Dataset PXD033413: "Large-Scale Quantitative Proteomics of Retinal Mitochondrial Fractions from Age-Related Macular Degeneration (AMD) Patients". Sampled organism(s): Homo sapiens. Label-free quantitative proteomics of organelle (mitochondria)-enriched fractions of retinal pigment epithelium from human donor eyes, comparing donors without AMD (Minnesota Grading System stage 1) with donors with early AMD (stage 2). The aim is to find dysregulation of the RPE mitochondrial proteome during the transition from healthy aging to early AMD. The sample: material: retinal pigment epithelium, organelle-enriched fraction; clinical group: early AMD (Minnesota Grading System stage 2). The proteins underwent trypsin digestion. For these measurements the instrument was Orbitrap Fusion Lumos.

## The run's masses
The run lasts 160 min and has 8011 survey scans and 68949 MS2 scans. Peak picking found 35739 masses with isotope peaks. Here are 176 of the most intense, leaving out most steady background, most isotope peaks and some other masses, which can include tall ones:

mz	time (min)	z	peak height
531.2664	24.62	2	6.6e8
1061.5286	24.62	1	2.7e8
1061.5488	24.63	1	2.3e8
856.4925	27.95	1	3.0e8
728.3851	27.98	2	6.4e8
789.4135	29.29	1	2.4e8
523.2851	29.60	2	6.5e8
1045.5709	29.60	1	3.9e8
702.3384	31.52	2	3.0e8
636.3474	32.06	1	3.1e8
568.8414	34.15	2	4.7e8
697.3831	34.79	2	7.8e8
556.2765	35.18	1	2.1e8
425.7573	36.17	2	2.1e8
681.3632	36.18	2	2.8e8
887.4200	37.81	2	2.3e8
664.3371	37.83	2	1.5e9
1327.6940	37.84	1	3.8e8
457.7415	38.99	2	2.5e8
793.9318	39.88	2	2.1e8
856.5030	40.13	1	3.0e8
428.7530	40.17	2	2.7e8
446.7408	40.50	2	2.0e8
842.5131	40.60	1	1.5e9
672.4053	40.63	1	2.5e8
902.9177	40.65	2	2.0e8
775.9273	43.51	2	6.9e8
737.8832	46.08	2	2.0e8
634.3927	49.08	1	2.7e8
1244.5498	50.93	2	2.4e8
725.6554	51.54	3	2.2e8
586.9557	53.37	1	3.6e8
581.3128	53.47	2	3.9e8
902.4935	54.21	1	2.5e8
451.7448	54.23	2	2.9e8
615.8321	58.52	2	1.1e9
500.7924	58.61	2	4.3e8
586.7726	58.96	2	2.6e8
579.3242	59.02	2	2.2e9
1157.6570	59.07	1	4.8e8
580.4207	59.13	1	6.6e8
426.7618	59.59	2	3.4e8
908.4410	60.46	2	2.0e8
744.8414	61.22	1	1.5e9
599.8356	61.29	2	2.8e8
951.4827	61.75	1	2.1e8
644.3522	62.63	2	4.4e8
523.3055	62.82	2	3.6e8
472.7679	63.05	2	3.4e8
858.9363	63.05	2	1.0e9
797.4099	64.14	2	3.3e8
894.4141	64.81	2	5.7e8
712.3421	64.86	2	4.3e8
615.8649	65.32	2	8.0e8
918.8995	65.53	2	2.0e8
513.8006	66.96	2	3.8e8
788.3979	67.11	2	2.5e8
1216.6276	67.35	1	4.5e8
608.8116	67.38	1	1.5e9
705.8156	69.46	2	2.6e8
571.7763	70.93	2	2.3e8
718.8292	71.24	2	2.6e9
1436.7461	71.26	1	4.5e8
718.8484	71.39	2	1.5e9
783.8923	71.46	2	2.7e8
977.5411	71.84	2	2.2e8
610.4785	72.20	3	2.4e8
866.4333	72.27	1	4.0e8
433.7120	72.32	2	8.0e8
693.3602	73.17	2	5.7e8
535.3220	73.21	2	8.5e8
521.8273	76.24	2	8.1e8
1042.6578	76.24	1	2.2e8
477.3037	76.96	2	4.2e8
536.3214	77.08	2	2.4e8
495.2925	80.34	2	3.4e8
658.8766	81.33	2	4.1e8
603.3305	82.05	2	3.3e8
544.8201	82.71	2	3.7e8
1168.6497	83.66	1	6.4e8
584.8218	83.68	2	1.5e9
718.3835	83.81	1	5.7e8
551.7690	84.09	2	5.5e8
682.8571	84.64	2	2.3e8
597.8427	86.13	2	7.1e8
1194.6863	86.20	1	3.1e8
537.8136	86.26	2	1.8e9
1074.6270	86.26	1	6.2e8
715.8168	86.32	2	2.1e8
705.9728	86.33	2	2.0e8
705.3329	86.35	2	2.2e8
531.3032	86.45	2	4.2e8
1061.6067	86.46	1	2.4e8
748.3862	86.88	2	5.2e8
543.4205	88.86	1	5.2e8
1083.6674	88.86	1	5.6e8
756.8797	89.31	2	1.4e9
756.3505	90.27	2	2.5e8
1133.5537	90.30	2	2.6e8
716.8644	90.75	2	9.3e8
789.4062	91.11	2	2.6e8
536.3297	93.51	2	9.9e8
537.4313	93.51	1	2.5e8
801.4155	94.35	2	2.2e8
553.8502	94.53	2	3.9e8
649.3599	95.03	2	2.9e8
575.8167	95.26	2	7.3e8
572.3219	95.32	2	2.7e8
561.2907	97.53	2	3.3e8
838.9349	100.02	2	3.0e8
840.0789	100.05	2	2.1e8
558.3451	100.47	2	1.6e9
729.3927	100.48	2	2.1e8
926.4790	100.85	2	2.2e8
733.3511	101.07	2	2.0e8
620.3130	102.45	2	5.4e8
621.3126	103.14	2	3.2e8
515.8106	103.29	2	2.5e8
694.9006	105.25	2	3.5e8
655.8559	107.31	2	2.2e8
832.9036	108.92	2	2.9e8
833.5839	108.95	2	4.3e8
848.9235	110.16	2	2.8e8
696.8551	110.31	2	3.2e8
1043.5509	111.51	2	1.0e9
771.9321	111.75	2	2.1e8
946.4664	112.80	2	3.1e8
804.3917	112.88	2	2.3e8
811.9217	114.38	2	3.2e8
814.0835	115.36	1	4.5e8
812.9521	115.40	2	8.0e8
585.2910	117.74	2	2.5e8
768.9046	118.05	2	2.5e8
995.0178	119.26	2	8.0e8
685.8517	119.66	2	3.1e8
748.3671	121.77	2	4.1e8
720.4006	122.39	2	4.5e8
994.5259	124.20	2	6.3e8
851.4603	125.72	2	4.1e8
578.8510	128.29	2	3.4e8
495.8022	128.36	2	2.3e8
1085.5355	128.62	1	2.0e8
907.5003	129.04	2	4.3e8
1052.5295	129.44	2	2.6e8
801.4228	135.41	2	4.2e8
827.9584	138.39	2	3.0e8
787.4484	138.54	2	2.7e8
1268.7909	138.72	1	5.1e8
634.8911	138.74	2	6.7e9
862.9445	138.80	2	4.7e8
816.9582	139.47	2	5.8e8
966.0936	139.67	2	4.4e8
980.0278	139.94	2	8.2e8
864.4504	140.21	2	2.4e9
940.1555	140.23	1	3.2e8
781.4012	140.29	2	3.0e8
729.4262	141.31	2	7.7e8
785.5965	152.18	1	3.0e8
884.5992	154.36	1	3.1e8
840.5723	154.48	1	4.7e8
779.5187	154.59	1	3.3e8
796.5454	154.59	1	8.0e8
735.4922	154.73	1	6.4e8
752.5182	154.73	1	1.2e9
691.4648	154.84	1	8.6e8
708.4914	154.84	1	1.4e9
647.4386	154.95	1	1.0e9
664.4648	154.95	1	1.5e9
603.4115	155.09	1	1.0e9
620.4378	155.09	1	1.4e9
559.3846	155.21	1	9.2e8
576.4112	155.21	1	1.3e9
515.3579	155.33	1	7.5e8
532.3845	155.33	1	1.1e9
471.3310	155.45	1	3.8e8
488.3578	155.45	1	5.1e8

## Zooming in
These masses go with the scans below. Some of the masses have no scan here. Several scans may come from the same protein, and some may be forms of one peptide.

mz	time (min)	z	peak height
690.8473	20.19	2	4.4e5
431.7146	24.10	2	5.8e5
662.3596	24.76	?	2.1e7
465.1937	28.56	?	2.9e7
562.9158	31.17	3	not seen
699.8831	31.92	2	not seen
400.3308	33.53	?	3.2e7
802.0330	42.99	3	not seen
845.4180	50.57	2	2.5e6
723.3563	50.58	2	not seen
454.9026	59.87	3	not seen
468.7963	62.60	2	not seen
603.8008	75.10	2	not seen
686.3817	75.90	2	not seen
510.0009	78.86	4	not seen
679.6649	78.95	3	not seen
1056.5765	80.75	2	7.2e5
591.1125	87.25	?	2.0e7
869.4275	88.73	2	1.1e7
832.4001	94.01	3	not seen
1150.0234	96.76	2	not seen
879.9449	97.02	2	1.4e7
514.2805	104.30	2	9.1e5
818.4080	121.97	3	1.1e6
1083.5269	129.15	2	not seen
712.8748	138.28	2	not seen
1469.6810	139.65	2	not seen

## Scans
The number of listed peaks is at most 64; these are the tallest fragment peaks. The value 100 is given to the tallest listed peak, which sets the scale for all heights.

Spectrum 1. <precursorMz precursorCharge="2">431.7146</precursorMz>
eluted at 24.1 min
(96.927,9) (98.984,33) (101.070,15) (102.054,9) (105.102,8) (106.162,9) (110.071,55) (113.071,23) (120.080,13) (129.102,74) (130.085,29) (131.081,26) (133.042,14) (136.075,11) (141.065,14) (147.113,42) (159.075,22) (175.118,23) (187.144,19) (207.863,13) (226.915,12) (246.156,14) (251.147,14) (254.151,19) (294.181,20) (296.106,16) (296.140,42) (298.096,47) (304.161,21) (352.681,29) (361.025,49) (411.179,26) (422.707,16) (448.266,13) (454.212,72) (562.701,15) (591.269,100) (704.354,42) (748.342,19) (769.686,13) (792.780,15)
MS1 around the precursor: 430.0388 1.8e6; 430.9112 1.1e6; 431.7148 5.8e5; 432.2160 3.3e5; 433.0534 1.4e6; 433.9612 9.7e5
Call: GTLHC(cam)FK (very strong)
From: Mitochondrial basic amino acids transporter (SLC25A29, Q8N8R3)
Interpreted peaks:
mz,ion
110.071,H immonium
120.080,F immonium
129.102,y1-H2O
130.085,y1-NH3
131.081,a2
133.042,C(cam) immonium
141.065,b2-H2O
147.113,y1
159.075,b2
254.151,b3-H2O
294.181,y2
296.140,y4++
298.096,internal HC(cam)
352.681,y5++
411.179,internal LHC(cam)
422.707,precursor-H2O++
454.212,y3
591.269,y4
704.354,y5

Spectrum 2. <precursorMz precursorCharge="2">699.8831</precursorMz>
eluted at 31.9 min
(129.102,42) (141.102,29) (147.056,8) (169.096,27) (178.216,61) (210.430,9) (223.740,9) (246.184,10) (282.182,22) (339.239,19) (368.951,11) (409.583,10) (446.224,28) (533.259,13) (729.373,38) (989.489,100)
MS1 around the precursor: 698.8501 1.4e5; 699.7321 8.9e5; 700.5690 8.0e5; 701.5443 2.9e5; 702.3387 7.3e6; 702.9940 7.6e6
Call: APLKPYPVSPSDK (very strong)
From: Isoleucine--tRNA ligase, cytoplasmic (IARS1, P41252)
Interpreted peaks:
mz,ion
129.102,y1-H2O
141.102,a2
169.096,b2
282.182,b3
339.239,internal PLK
446.224,y4
533.259,y5
729.373,y7
989.489,y9

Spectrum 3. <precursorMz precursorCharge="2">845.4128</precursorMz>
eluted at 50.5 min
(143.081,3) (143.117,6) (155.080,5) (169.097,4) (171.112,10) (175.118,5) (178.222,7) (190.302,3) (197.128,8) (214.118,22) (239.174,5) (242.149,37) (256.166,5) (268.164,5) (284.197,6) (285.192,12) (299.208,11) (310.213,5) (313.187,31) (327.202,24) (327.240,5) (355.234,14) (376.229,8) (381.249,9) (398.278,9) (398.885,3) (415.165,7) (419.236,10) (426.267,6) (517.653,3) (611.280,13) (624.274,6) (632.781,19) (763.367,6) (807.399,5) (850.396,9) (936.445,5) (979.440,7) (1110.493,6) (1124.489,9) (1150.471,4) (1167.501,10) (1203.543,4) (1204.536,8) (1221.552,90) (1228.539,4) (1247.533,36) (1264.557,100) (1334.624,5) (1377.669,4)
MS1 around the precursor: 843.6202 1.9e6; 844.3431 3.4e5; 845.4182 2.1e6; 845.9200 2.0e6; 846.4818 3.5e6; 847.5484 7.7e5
Call: VAAALPGMESTQDR(cit)SR (strong)
From: Ras-related protein Rab-6A (RAB6A, P20340)
Interpreted peaks:
mz,ion
143.081,internal AA
143.117,a2
155.080,internal PG
171.112,b2
175.118,y1
214.118,internal AAA
242.149,b3
256.166,internal AAL
268.164,internal LPG
285.192,a4
313.187,b4
327.202,internal AAAL
415.165,internal PGME
419.236,y3
426.267,b5
624.274,y11-NH3++
632.781,y11++
763.367,y6
850.396,y7
979.440,y8
1110.493,y9
1150.471,y10-NH3
1167.501,y10
1247.533,y11-NH3
1264.557,y11

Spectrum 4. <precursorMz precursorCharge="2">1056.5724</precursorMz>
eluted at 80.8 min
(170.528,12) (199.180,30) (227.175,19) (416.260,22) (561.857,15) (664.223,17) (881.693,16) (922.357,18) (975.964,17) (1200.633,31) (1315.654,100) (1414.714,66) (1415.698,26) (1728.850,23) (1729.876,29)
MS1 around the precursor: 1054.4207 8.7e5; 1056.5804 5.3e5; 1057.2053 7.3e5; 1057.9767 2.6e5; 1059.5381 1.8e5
Call: LIRSN(deam)LVDNTNQVEVLQR (moderate)
From: ATP-dependent RNA helicase DDX19A (DDX19A, Q9NUU7) (or a close relative), if the peptide is right
Interpreted peaks:
mz,ion
199.180,a2
227.175,b2
416.260,y3
1200.633,y10
1315.654,y11
1414.714,y12
1729.876,y15

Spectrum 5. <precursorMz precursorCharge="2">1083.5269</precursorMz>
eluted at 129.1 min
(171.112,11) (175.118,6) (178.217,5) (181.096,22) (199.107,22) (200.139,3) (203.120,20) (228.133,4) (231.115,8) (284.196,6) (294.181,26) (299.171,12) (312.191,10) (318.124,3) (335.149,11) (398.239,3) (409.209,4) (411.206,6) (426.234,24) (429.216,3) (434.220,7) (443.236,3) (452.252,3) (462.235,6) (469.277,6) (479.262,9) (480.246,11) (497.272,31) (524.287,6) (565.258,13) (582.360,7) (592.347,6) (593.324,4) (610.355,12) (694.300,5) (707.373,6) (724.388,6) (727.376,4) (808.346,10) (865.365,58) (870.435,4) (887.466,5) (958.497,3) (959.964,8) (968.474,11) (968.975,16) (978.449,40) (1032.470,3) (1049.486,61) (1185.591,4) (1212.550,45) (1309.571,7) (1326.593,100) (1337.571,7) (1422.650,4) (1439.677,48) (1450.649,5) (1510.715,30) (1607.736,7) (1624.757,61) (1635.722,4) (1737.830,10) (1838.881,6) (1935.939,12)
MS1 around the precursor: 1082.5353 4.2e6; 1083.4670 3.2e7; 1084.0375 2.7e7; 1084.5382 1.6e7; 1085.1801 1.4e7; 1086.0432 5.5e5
Call: MVPTINAINYALGNEMVC(cam)R (very strong)
From: RPE-retinal G protein-coupled receptor (RGR, P47804)
Interpreted peaks:
mz,ion
171.112,internal LG
175.118,y1
181.096,internal PT-H2O
199.107,internal PT
200.139,internal IN-CO
203.120,a2
228.133,internal IN
231.115,b2
294.181,internal PTI-H2O
299.171,internal INA
312.191,internal PTI
318.124,y2-NH3
335.149,y2
411.206,b4-H2O
426.234,internal PTIN
429.216,b4
434.220,y3
462.235,internal AINY
497.272,internal PTINA
524.287,b5-H2O
565.258,y4
610.355,internal PTINAI
694.300,y5
727.376,b7
808.346,y6
865.365,y7
959.964,y17-NH3++
968.474,y17++
968.975,y17++ iso1
978.449,y8
1049.486,y9
1212.550,y10
1309.571,y11-NH3
1326.593,y11
1422.650,y12-NH3
1439.677,y12
1510.715,y13
1607.736,y14-NH3
1624.757,y14
1737.830,y15
1838.881,y16
1935.939,y17

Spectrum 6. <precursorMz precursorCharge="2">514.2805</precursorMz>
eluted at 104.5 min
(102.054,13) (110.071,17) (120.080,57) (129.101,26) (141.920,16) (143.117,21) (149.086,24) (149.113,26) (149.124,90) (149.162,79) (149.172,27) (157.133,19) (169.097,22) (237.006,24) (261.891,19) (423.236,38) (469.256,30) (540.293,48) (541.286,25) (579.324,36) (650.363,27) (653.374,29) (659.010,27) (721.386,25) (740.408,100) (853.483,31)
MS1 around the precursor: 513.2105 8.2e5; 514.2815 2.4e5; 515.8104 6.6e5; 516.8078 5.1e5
Call: SSLSLAFFR (very strong)
From: ATP-binding cassette sub-family C member 9 (ABCC9, O60706)
Interpreted peaks:
mz,ion
120.080,F immonium
469.256,y3
540.293,y4
653.374,y5
740.408,y6
853.483,y7

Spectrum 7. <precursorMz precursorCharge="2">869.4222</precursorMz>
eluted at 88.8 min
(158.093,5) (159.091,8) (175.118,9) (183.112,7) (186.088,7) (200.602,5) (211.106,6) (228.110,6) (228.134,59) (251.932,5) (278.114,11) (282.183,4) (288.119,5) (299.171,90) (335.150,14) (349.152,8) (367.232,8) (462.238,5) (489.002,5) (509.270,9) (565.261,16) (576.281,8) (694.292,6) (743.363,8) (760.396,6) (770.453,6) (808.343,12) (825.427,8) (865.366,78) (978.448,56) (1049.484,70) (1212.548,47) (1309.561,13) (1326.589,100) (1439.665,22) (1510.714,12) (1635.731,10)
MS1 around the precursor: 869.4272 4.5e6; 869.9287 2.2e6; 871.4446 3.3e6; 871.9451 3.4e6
Relative to scan 5, this peptide measures about 428.21 Da lighter. Shared peaks include that scan's y6, y7, y8, y9, y10, y11, y12 and y13. Shifted by that mass: that scan's b7 to 299.171 (b3 here).
Call: INAINYALGNEMVC(cam)R (very strong)
From: RPE-retinal G protein-coupled receptor (RGR, P47804)
Interpreted peaks:
mz,ion
158.093,y1-NH3
175.118,y1
186.088,internal NA
211.106,b2-NH3
228.134,b2
278.114,internal NY
299.171,b3
335.150,y2
349.152,internal NYA
509.270,b5-NH3
565.261,y4
760.396,b7
808.343,y6
865.366,y7
978.448,y8
1049.484,y9
1212.548,y10
1309.561,y11-NH3
1326.589,y11
1439.665,y12
1510.714,y13

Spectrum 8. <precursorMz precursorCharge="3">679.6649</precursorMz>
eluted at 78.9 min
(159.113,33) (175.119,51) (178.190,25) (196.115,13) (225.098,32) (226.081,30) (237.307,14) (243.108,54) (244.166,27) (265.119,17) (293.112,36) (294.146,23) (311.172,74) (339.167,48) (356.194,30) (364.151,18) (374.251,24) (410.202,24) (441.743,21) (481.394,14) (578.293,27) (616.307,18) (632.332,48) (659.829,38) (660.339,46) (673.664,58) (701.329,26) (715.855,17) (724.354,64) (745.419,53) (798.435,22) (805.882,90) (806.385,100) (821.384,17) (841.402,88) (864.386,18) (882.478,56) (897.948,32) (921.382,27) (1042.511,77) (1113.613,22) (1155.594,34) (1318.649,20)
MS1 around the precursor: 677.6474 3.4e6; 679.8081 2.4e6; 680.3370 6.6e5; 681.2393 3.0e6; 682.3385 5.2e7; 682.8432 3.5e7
Call: QNIAYEYLC(cam)HLEEAKR (very strong)
From: Ras GTPase-activating-like protein IQGAP2 (IQGAP2, Q13576)
Interpreted peaks:
mz,ion
175.119,y1
225.098,b2-H2O
226.081,b2-NH3
243.108,b2
265.119,internal YE-CO
293.112,internal YE
339.167,b3-NH3
356.194,b3
364.151,internal AYE
374.251,y3
410.202,b4-NH3
441.743,y7++
578.293,y9++
632.332,y5
659.829,y10++
673.664,precursor-H2O+++
701.329,b6-H2O
724.354,y11++
745.419,y6
805.882,y12++
806.385,y12++ iso1
841.402,y13++
864.386,b7-H2O
882.478,y7
897.948,y14++
1042.511,y8
1155.594,y9
1318.649,y10

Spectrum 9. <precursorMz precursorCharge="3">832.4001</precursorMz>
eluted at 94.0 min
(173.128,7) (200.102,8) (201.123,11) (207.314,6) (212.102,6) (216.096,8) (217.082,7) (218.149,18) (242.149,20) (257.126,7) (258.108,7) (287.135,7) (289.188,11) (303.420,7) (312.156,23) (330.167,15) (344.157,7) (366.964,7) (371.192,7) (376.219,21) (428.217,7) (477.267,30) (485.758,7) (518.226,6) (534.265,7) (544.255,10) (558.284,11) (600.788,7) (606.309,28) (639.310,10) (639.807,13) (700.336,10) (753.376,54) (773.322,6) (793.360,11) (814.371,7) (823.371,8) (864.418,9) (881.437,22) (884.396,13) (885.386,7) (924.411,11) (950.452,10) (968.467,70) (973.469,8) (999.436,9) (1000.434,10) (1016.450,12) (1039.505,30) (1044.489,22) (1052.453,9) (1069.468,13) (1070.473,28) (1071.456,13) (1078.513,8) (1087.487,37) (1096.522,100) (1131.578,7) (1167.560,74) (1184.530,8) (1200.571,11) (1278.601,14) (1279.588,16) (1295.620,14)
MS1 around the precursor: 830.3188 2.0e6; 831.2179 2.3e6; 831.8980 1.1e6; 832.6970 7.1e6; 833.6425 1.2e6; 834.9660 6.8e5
Call: LSELDDR(cit)ADALQAGASQFETSAAK (strong)
From: Vesicle-associated membrane protein 2 (VAMP2, P63027) (or a close relative)
Interpreted peaks:
mz,ion
173.128,a2
200.102,internal QA
201.123,b2
216.096,internal SQ
217.082,internal SE
218.149,y2
242.149,internal LQ
257.126,internal QAG
258.108,internal ADA
287.135,internal ASQ
289.188,y3
312.156,b3-H2O
330.167,b3
344.157,internal DR(cit)A
371.192,internal ADAL
376.219,y4
477.267,y5
544.255,b10++
600.788,b11++
606.309,y6
639.310,y13-H2O++
639.807,y13-NH3++
700.336,b13++
753.376,y7
864.418,y8-NH3
881.437,y8
884.396,b8-NH3
950.452,y9-H2O
968.467,y9
999.436,b9-NH3
1000.434,b9-NH3 iso1
1016.450,b9
1039.505,y10
1069.468,b10-H2O
1070.473,b10-NH3
1078.513,y11-H2O
1087.487,b10
1096.522,y11
1167.560,y12
1200.571,b11
1278.601,y13-NH3
1295.620,y13

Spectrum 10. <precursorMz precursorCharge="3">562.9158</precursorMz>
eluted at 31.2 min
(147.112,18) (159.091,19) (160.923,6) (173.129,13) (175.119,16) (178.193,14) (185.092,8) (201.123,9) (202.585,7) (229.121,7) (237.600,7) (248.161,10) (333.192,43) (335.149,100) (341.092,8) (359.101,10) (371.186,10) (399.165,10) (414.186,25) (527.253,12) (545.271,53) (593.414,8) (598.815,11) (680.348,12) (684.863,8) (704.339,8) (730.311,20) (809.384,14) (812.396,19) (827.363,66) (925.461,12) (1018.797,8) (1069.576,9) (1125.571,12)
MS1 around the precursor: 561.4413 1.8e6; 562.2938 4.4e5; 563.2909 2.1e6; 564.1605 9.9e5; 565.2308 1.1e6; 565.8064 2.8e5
Call: no confident match

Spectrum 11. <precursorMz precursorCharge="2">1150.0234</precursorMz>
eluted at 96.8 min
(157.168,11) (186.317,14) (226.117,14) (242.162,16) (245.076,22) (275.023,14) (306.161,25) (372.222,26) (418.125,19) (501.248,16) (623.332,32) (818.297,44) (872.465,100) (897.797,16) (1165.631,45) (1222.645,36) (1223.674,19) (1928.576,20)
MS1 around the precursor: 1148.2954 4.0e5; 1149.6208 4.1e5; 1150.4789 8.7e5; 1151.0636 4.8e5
Call: (ac)-MDEQSQGMQGPPVPQFQPQK (strong)
From: Serine/threonine-protein kinase Nek7 (NEK7, Q8TDX7)
Interpreted peaks:
mz,ion
226.117,internal PQ
245.076,internal DE
372.222,y3
418.125,b3
818.297,b7
872.465,y7
1165.631,y10
1222.645,y11

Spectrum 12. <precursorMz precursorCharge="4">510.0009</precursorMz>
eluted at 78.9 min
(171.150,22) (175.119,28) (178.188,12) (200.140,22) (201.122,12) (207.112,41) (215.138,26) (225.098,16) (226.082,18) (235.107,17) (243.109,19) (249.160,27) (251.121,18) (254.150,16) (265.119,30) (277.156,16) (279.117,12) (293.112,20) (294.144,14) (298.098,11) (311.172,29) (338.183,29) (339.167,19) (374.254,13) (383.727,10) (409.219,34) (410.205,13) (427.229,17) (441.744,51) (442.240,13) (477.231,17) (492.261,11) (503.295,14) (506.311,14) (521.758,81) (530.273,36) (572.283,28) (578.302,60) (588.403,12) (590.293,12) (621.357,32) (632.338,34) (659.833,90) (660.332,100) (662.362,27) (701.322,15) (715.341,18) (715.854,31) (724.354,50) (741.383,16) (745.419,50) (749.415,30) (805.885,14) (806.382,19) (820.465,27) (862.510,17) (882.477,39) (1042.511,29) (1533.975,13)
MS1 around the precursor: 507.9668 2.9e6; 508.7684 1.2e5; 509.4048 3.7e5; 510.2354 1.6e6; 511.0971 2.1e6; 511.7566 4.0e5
Same neutral mass as scan 8, at another charge and at about the same time. Recurring here: that scan's y6, y7, y7++, y8, y9++, y10++, y11++ and y12++.
Call: QNIAYEYLC(cam)HLEEAKR (very strong)
From: Ras GTPase-activating-like protein IQGAP2 (IQGAP2, Q13576)
Interpreted peaks:
mz,ion
175.119,y1
200.140,internal AK
207.112,internal AY-CO
225.098,b2-H2O
226.082,b2-NH3
235.107,internal AY
243.109,b2
249.160,internal YL-CO
265.119,internal YE-CO
277.156,internal YL
293.112,internal YE
298.098,internal C(cam)H
338.183,b3-H2O
339.167,b3-NH3
374.254,y3
409.219,b4-H2O
410.205,b4-NH3
427.229,b4
441.744,y7++
477.231,internal IAYE
503.295,y4
521.758,y8++
572.283,b5-H2O
578.302,y9++
590.293,b5
632.338,y5
659.833,y10++
660.332,y10++ iso1
701.322,b6-H2O
715.341,y11-H2O++
724.354,y11++
745.419,y6
805.885,y12++
806.382,y12++ iso1
882.477,y7
1042.511,y8

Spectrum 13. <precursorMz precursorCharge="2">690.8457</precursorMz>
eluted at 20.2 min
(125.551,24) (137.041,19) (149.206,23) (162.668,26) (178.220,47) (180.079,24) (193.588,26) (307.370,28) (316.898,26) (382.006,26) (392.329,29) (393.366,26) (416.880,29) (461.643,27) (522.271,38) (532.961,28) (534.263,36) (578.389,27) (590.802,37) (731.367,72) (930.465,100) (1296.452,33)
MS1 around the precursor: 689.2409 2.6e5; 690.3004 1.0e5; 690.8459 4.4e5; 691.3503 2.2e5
Call: AEIHAQPSDKER (strong)
From: Isoform Alpha-6X1A of Integrin alpha-6 (ITGA6, P23229-2) (or a close relative)
Interpreted peaks:
mz,ion
522.271,b5
534.263,y9++
590.802,y10++
731.367,y6
930.465,y8

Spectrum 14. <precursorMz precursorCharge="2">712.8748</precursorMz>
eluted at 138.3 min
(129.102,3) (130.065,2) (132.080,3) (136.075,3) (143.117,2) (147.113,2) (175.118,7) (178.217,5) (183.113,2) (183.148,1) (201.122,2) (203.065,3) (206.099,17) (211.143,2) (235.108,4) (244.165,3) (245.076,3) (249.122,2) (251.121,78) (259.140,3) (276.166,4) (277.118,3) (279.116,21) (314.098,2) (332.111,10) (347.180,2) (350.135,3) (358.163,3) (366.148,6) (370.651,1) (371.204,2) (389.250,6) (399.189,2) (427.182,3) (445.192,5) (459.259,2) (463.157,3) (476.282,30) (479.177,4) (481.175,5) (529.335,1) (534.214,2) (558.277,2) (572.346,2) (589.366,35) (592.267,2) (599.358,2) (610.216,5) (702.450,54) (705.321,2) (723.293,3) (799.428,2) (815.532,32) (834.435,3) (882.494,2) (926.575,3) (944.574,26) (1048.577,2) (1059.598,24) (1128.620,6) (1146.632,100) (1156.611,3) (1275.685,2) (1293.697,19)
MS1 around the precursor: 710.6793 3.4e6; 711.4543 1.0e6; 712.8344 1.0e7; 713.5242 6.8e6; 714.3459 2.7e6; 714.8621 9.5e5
Call: MFSDEILLSLTR (very strong)
From: Protein O-glucosyltransferase 3 (POGLUT3, Q7Z4H8)
Interpreted peaks:
mz,ion
175.118,y1
183.113,internal LS-H2O
201.122,internal LS
203.065,internal SD
235.108,internal FS
245.076,internal DE
251.121,a2
259.140,y2-NH3
276.166,y2
279.116,b2
314.098,internal SDE-H2O
332.111,internal SDE
350.135,internal FSD
366.148,b3
389.250,y3
445.192,internal SDEI
459.259,y4-NH3
476.282,y4
479.177,internal FSDE
481.175,b4
572.346,y5-NH3
589.366,y5
610.216,b5
702.450,y6
723.293,b6
815.532,y7
926.575,y8-H2O
944.574,y8
1059.598,y9
1128.620,y10-H2O
1146.632,y10
1275.685,y11-H2O
1293.697,y11

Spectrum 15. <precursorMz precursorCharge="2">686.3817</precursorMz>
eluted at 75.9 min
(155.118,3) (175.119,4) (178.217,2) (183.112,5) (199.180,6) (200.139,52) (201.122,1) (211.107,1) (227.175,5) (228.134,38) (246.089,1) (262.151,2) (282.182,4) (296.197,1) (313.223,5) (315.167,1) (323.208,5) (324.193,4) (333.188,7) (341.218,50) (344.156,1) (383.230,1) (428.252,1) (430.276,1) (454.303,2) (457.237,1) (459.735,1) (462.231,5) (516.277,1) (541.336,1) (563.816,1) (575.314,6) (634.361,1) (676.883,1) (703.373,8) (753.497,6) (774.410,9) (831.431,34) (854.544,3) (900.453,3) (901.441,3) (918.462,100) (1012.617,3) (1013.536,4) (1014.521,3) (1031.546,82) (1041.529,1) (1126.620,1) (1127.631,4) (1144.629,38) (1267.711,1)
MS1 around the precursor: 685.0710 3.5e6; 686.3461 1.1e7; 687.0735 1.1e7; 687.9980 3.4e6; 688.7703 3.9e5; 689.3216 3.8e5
Call: NLLLSGAQLEASR (very strong)
From: Sideroflexin-3 (SFXN3, Q9BWM7)
Interpreted peaks:
mz,ion
175.119,y1
183.112,internal LS-H2O
199.180,internal LL-CO
200.139,a2
201.122,internal LS
211.107,b2-NH3
227.175,internal LL
228.134,b2
262.151,y2
313.223,a3
323.208,b3-H2O
324.193,b3-NH3
333.188,y3
341.218,b3
344.156,internal SGAQ
454.303,b4
459.735,y9++
462.231,y4
516.277,y10++
541.336,b5
563.816,y11-H2O++
575.314,y5
703.373,y6
774.410,y7
831.431,y8
900.453,y9-H2O
901.441,y9-NH3
918.462,y9
1013.536,y10-H2O
1014.521,y10-NH3
1031.546,y10
1126.620,y11-H2O
1144.629,y11
Apparently also in the isolation window: MNDGTTPLILAAR [z=2] - b2 246.089, y4 430.276, y7 753.497, y8 854.544, y10 1012.617

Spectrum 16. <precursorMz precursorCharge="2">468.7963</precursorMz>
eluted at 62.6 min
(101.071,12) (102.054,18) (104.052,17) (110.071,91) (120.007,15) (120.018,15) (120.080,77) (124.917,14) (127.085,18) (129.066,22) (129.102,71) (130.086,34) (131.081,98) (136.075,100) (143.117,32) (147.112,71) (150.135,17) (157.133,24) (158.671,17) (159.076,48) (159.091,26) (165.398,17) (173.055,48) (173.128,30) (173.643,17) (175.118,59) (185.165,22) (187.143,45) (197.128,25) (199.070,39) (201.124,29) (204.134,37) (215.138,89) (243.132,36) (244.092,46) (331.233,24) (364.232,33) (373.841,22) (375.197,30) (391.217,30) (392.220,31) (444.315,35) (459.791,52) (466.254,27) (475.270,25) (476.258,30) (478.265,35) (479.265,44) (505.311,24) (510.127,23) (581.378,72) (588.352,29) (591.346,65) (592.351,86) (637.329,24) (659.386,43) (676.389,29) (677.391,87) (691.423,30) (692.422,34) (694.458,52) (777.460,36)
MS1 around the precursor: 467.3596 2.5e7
Call: ELIHLALK (very strong)
From: GPI ethanolamine phosphate transferase 1 (PIGN, O95427)
Interpreted peaks:
mz,ion
102.054,a1
110.071,H immonium
129.102,y1-H2O
130.086,y1-NH3
147.112,y1
215.138,a2
243.132,b2
331.233,y3
364.232,internal LIH
444.315,y4
459.791,precursor-H2O++
475.270,b4-H2O
581.378,y5
588.352,b5-H2O
659.386,b6-H2O
677.391,b6
694.458,y6

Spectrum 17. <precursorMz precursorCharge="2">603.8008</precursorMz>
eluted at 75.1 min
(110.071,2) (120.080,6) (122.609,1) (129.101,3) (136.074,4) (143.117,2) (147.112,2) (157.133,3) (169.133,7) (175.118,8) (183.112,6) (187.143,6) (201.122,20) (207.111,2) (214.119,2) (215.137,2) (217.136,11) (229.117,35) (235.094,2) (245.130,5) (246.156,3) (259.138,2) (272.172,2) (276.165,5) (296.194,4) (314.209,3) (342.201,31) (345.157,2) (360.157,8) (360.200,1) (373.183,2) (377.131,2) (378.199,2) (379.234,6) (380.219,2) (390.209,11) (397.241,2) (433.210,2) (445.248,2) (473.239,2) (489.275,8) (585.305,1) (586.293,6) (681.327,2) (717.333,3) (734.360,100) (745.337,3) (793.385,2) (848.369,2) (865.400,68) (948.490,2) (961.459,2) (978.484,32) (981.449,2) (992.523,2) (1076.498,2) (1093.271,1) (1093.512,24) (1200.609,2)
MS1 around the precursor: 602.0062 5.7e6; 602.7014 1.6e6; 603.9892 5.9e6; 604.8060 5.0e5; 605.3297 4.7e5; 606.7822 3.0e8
Call: LDLMMNVNTR (very strong)
From: Hydroxysteroid dehydrogenase-like protein 2 (HSDL2, Q6YN16)
Interpreted peaks:
mz,ion
175.118,y1
201.122,a2
214.119,internal NV
217.136,internal LM-CO
229.117,b2
245.130,internal LM
259.138,y2-NH3
276.165,y2
314.209,a3
342.201,b3
345.157,internal MNV
360.157,internal DLM
373.183,y3-NH3
377.131,internal MMN
390.209,y3
445.248,a4
473.239,b4
489.275,y4
585.305,y5-H2O
586.293,y5-NH3
717.333,y6-NH3
734.360,y6
848.369,y7-NH3
865.400,y7
961.459,y8-NH3
978.484,y8
1093.512,y9

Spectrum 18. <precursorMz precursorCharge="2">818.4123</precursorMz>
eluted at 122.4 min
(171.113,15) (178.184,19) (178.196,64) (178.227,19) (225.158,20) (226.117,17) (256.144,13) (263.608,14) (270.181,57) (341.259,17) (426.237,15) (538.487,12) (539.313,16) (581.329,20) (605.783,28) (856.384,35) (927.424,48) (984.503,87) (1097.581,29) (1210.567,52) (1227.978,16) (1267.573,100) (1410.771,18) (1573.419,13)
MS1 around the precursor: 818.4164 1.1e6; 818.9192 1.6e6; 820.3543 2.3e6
Call: IGVVGPWAC(cam)DSLFSK (very strong)
From: Retinal guanylyl cyclase 2 (GUCY2F, P51841)
Interpreted peaks:
mz,ion
171.113,b2
270.181,b3
581.329,y5
605.783,y10++
856.384,y7
927.424,y8
1210.567,y10
1267.573,y11

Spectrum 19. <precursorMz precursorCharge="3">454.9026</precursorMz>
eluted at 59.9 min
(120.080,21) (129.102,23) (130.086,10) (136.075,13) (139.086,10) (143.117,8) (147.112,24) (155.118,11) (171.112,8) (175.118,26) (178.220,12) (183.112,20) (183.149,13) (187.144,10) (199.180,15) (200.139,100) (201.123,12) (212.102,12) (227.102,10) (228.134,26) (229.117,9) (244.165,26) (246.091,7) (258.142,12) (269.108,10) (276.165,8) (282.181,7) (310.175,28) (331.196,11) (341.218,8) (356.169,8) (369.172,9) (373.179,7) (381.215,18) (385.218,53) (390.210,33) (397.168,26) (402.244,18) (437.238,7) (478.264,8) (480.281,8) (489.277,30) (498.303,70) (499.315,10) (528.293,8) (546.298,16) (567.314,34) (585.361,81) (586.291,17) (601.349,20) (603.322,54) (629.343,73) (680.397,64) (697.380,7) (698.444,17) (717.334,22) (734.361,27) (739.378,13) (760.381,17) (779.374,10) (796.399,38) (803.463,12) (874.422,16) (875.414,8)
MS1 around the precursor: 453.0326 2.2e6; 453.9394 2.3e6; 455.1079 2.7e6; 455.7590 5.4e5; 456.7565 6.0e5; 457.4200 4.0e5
Compared with scan 17, the neutral mass is about 156.10 Da heavier. Recurring here: that scan's y1, y2, y3, y4 and y6. Moved by the same mass: scan 17's b2 to 385.218 (b3 here), b3 to 498.303 (b4 here), b4 to 629.343 (b5 here).
Call: RLDLMMNVNTR (very strong)
From: Hydroxysteroid dehydrogenase-like protein 2 (HSDL2, Q6YN16)
Interpreted peaks:
mz,ion
175.118,y1
276.165,y2
373.179,y3-NH3
385.218,b3
390.210,y3
489.277,y4
498.303,b4
586.291,y5-NH3
601.349,a5
603.322,y5
629.343,b5
717.334,y6-NH3
734.361,y6
760.381,b6
874.422,b7

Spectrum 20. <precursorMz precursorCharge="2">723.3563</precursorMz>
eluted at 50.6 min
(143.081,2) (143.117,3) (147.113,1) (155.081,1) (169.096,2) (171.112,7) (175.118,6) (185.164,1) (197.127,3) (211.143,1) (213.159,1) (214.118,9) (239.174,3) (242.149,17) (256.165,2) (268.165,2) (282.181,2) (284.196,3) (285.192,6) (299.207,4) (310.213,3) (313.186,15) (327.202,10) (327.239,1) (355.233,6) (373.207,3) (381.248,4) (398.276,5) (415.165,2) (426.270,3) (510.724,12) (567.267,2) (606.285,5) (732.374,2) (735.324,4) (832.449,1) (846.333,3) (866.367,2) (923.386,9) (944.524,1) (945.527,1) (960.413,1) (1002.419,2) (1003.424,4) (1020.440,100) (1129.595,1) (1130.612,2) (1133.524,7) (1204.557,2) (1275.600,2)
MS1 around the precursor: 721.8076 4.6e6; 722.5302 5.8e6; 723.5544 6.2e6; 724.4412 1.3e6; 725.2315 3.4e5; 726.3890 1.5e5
Relative to scan 3, this peptide measures about 244.11 Da lighter. The peaks in common include that scan's b2, b3, b4, b5 and y1. Moved by the same mass: that scan's y7 to 606.285 (y5 here), y8 to 735.324 (y6 here), y9 to 866.367 (y7 here), y10 to 923.386 (y8 here), y11 to 1020.440 (y9 here).
Call: VAAALPGMESTQDR (very strong)
From: Ras-related protein Rab-6A (RAB6A, P20340)
Interpreted peaks:
mz,ion
143.081,internal AA
143.117,a2
155.081,internal PG
171.112,b2
175.118,y1
211.143,internal LP
214.118,internal AAA
242.149,b3
256.165,internal AAL
268.165,internal LPG
282.181,internal ALP
285.192,a4
313.186,b4
327.202,internal AAAL
398.276,a5
415.165,internal PGME
426.270,b5
510.724,y9++
567.267,y10++
606.285,y5
735.324,y6
866.367,y7
923.386,y8
1002.419,y9-H2O
1003.424,y9-NH3
1020.440,y9
1133.524,y10
1204.557,y11
1275.600,y12

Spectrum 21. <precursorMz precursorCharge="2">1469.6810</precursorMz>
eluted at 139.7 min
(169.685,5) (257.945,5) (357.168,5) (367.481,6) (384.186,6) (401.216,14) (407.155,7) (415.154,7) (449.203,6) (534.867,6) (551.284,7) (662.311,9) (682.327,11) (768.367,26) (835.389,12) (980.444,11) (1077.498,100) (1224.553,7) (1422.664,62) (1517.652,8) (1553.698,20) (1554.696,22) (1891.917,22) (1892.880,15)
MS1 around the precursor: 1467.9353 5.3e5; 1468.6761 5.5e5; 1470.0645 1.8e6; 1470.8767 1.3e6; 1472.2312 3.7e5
Call: YLGDASVEPDPLQMPTFPPDYGFPER (strong)
From: NADH dehydrogenase [ubiquinone] 1 beta subcomplex subunit 7 (NDUFB7, P17568)
Interpreted peaks:
mz,ion
384.186,y3-NH3
401.216,y3
449.203,b4
551.284,internal PDPLQ
682.327,internal PDPLQM
768.367,y6
835.389,b8
980.444,y8
1077.498,y9
1224.553,y10
1422.664,y12
1553.698,y13
1554.696,y13 iso1
1891.917,y16

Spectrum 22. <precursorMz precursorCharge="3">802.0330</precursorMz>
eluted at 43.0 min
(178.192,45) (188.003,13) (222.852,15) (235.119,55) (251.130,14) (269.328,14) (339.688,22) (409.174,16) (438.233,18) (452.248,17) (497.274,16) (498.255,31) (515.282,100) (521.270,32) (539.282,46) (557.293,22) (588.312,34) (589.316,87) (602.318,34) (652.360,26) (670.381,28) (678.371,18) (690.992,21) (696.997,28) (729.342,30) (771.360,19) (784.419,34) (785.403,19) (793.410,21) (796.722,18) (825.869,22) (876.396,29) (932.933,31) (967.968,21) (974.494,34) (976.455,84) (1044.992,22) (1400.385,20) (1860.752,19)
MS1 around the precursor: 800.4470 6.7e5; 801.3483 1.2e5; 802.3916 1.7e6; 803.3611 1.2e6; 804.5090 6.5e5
Call: MSPHSLTC(cam)VTSSHWDRPYSR (strong)
From: Glycine dehydrogenase (decarboxylating), mitochondrial (GLDC, P23378)
Interpreted peaks:
mz,ion
339.688,y5++
678.371,y5
696.997,y17+++
729.342,y18+++
793.410,y6
825.869,y13++
876.396,y14++
932.933,y15++
976.455,y16++
1044.992,y17++

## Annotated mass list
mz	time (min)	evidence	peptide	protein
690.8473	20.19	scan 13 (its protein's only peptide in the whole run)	AEIHAQPSDKER	ITGA6 (or a close relative) (rests on one peptide)
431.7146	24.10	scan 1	GTLHC(cam)FK	SLC25A29
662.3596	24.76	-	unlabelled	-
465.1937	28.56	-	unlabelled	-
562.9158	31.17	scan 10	unlabelled	-
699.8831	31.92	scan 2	APLKPYPVSPSDK	IARS1
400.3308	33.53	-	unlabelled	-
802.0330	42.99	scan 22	MSPHSLTC(cam)VTSSHWDRPYSR	GLDC
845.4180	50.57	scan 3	VAAALPGMESTQDR(cit)SR	RAB6A
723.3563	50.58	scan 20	VAAALPGMESTQDR	RAB6A
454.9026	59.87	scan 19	RLDLMMNVNTR	HSDL2
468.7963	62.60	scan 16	ELIHLALK	PIGN
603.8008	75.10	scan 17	LDLMMNVNTR	HSDL2
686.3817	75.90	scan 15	NLLLSGAQLEASR	SFXN3
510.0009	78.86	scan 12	QNIAYEYLC(cam)HLEEAKR	IQGAP2
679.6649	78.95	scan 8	QNIAYEYLC(cam)HLEEAKR	IQGAP2
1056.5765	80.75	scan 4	LIRSN(deam)LVDNTNQVEVLQR (uncertain)	DDX19A (or a close relative), if the peptide is right
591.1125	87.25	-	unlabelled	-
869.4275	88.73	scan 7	INAINYALGNEMVC(cam)R	RGR
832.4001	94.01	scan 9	LSELDDR(cit)ADALQAGASQFETSAAK	VAMP2 (or a close relative)
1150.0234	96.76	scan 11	(ac)-MDEQSQGMQGPPVPQFQPQK	NEK7
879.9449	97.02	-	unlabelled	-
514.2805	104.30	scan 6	SSLSLAFFR	ABCC9
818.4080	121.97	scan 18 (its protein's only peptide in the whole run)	IGVVGPWAC(cam)DSLFSK	GUCY2F (rests on one peptide)
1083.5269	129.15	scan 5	MVPTINAINYALGNEMVC(cam)R	RGR
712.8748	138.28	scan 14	MFSDEILLSLTR	POGLUT3
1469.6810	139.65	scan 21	YLGDASVEPDPLQMPTFPPDYGFPER	NDUFB7

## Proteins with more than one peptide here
- Scans 3 and 20: 2 peptides of Ras-related protein Rab-6A (RAB6A, P20340). These scans cover residues 170-185 of its 208 residues.
- Scans 5 and 7: 2 peptides of RPE-retinal G protein-coupled receptor (RGR, P47804). These scans cover residues 256-274 of its 291 residues.
- Scans 17 and 19: 2 peptides of Hydroxysteroid dehydrogenase-like protein 2 (HSDL2, Q6YN16). These scans cover residues 117-127 of its 418 residues.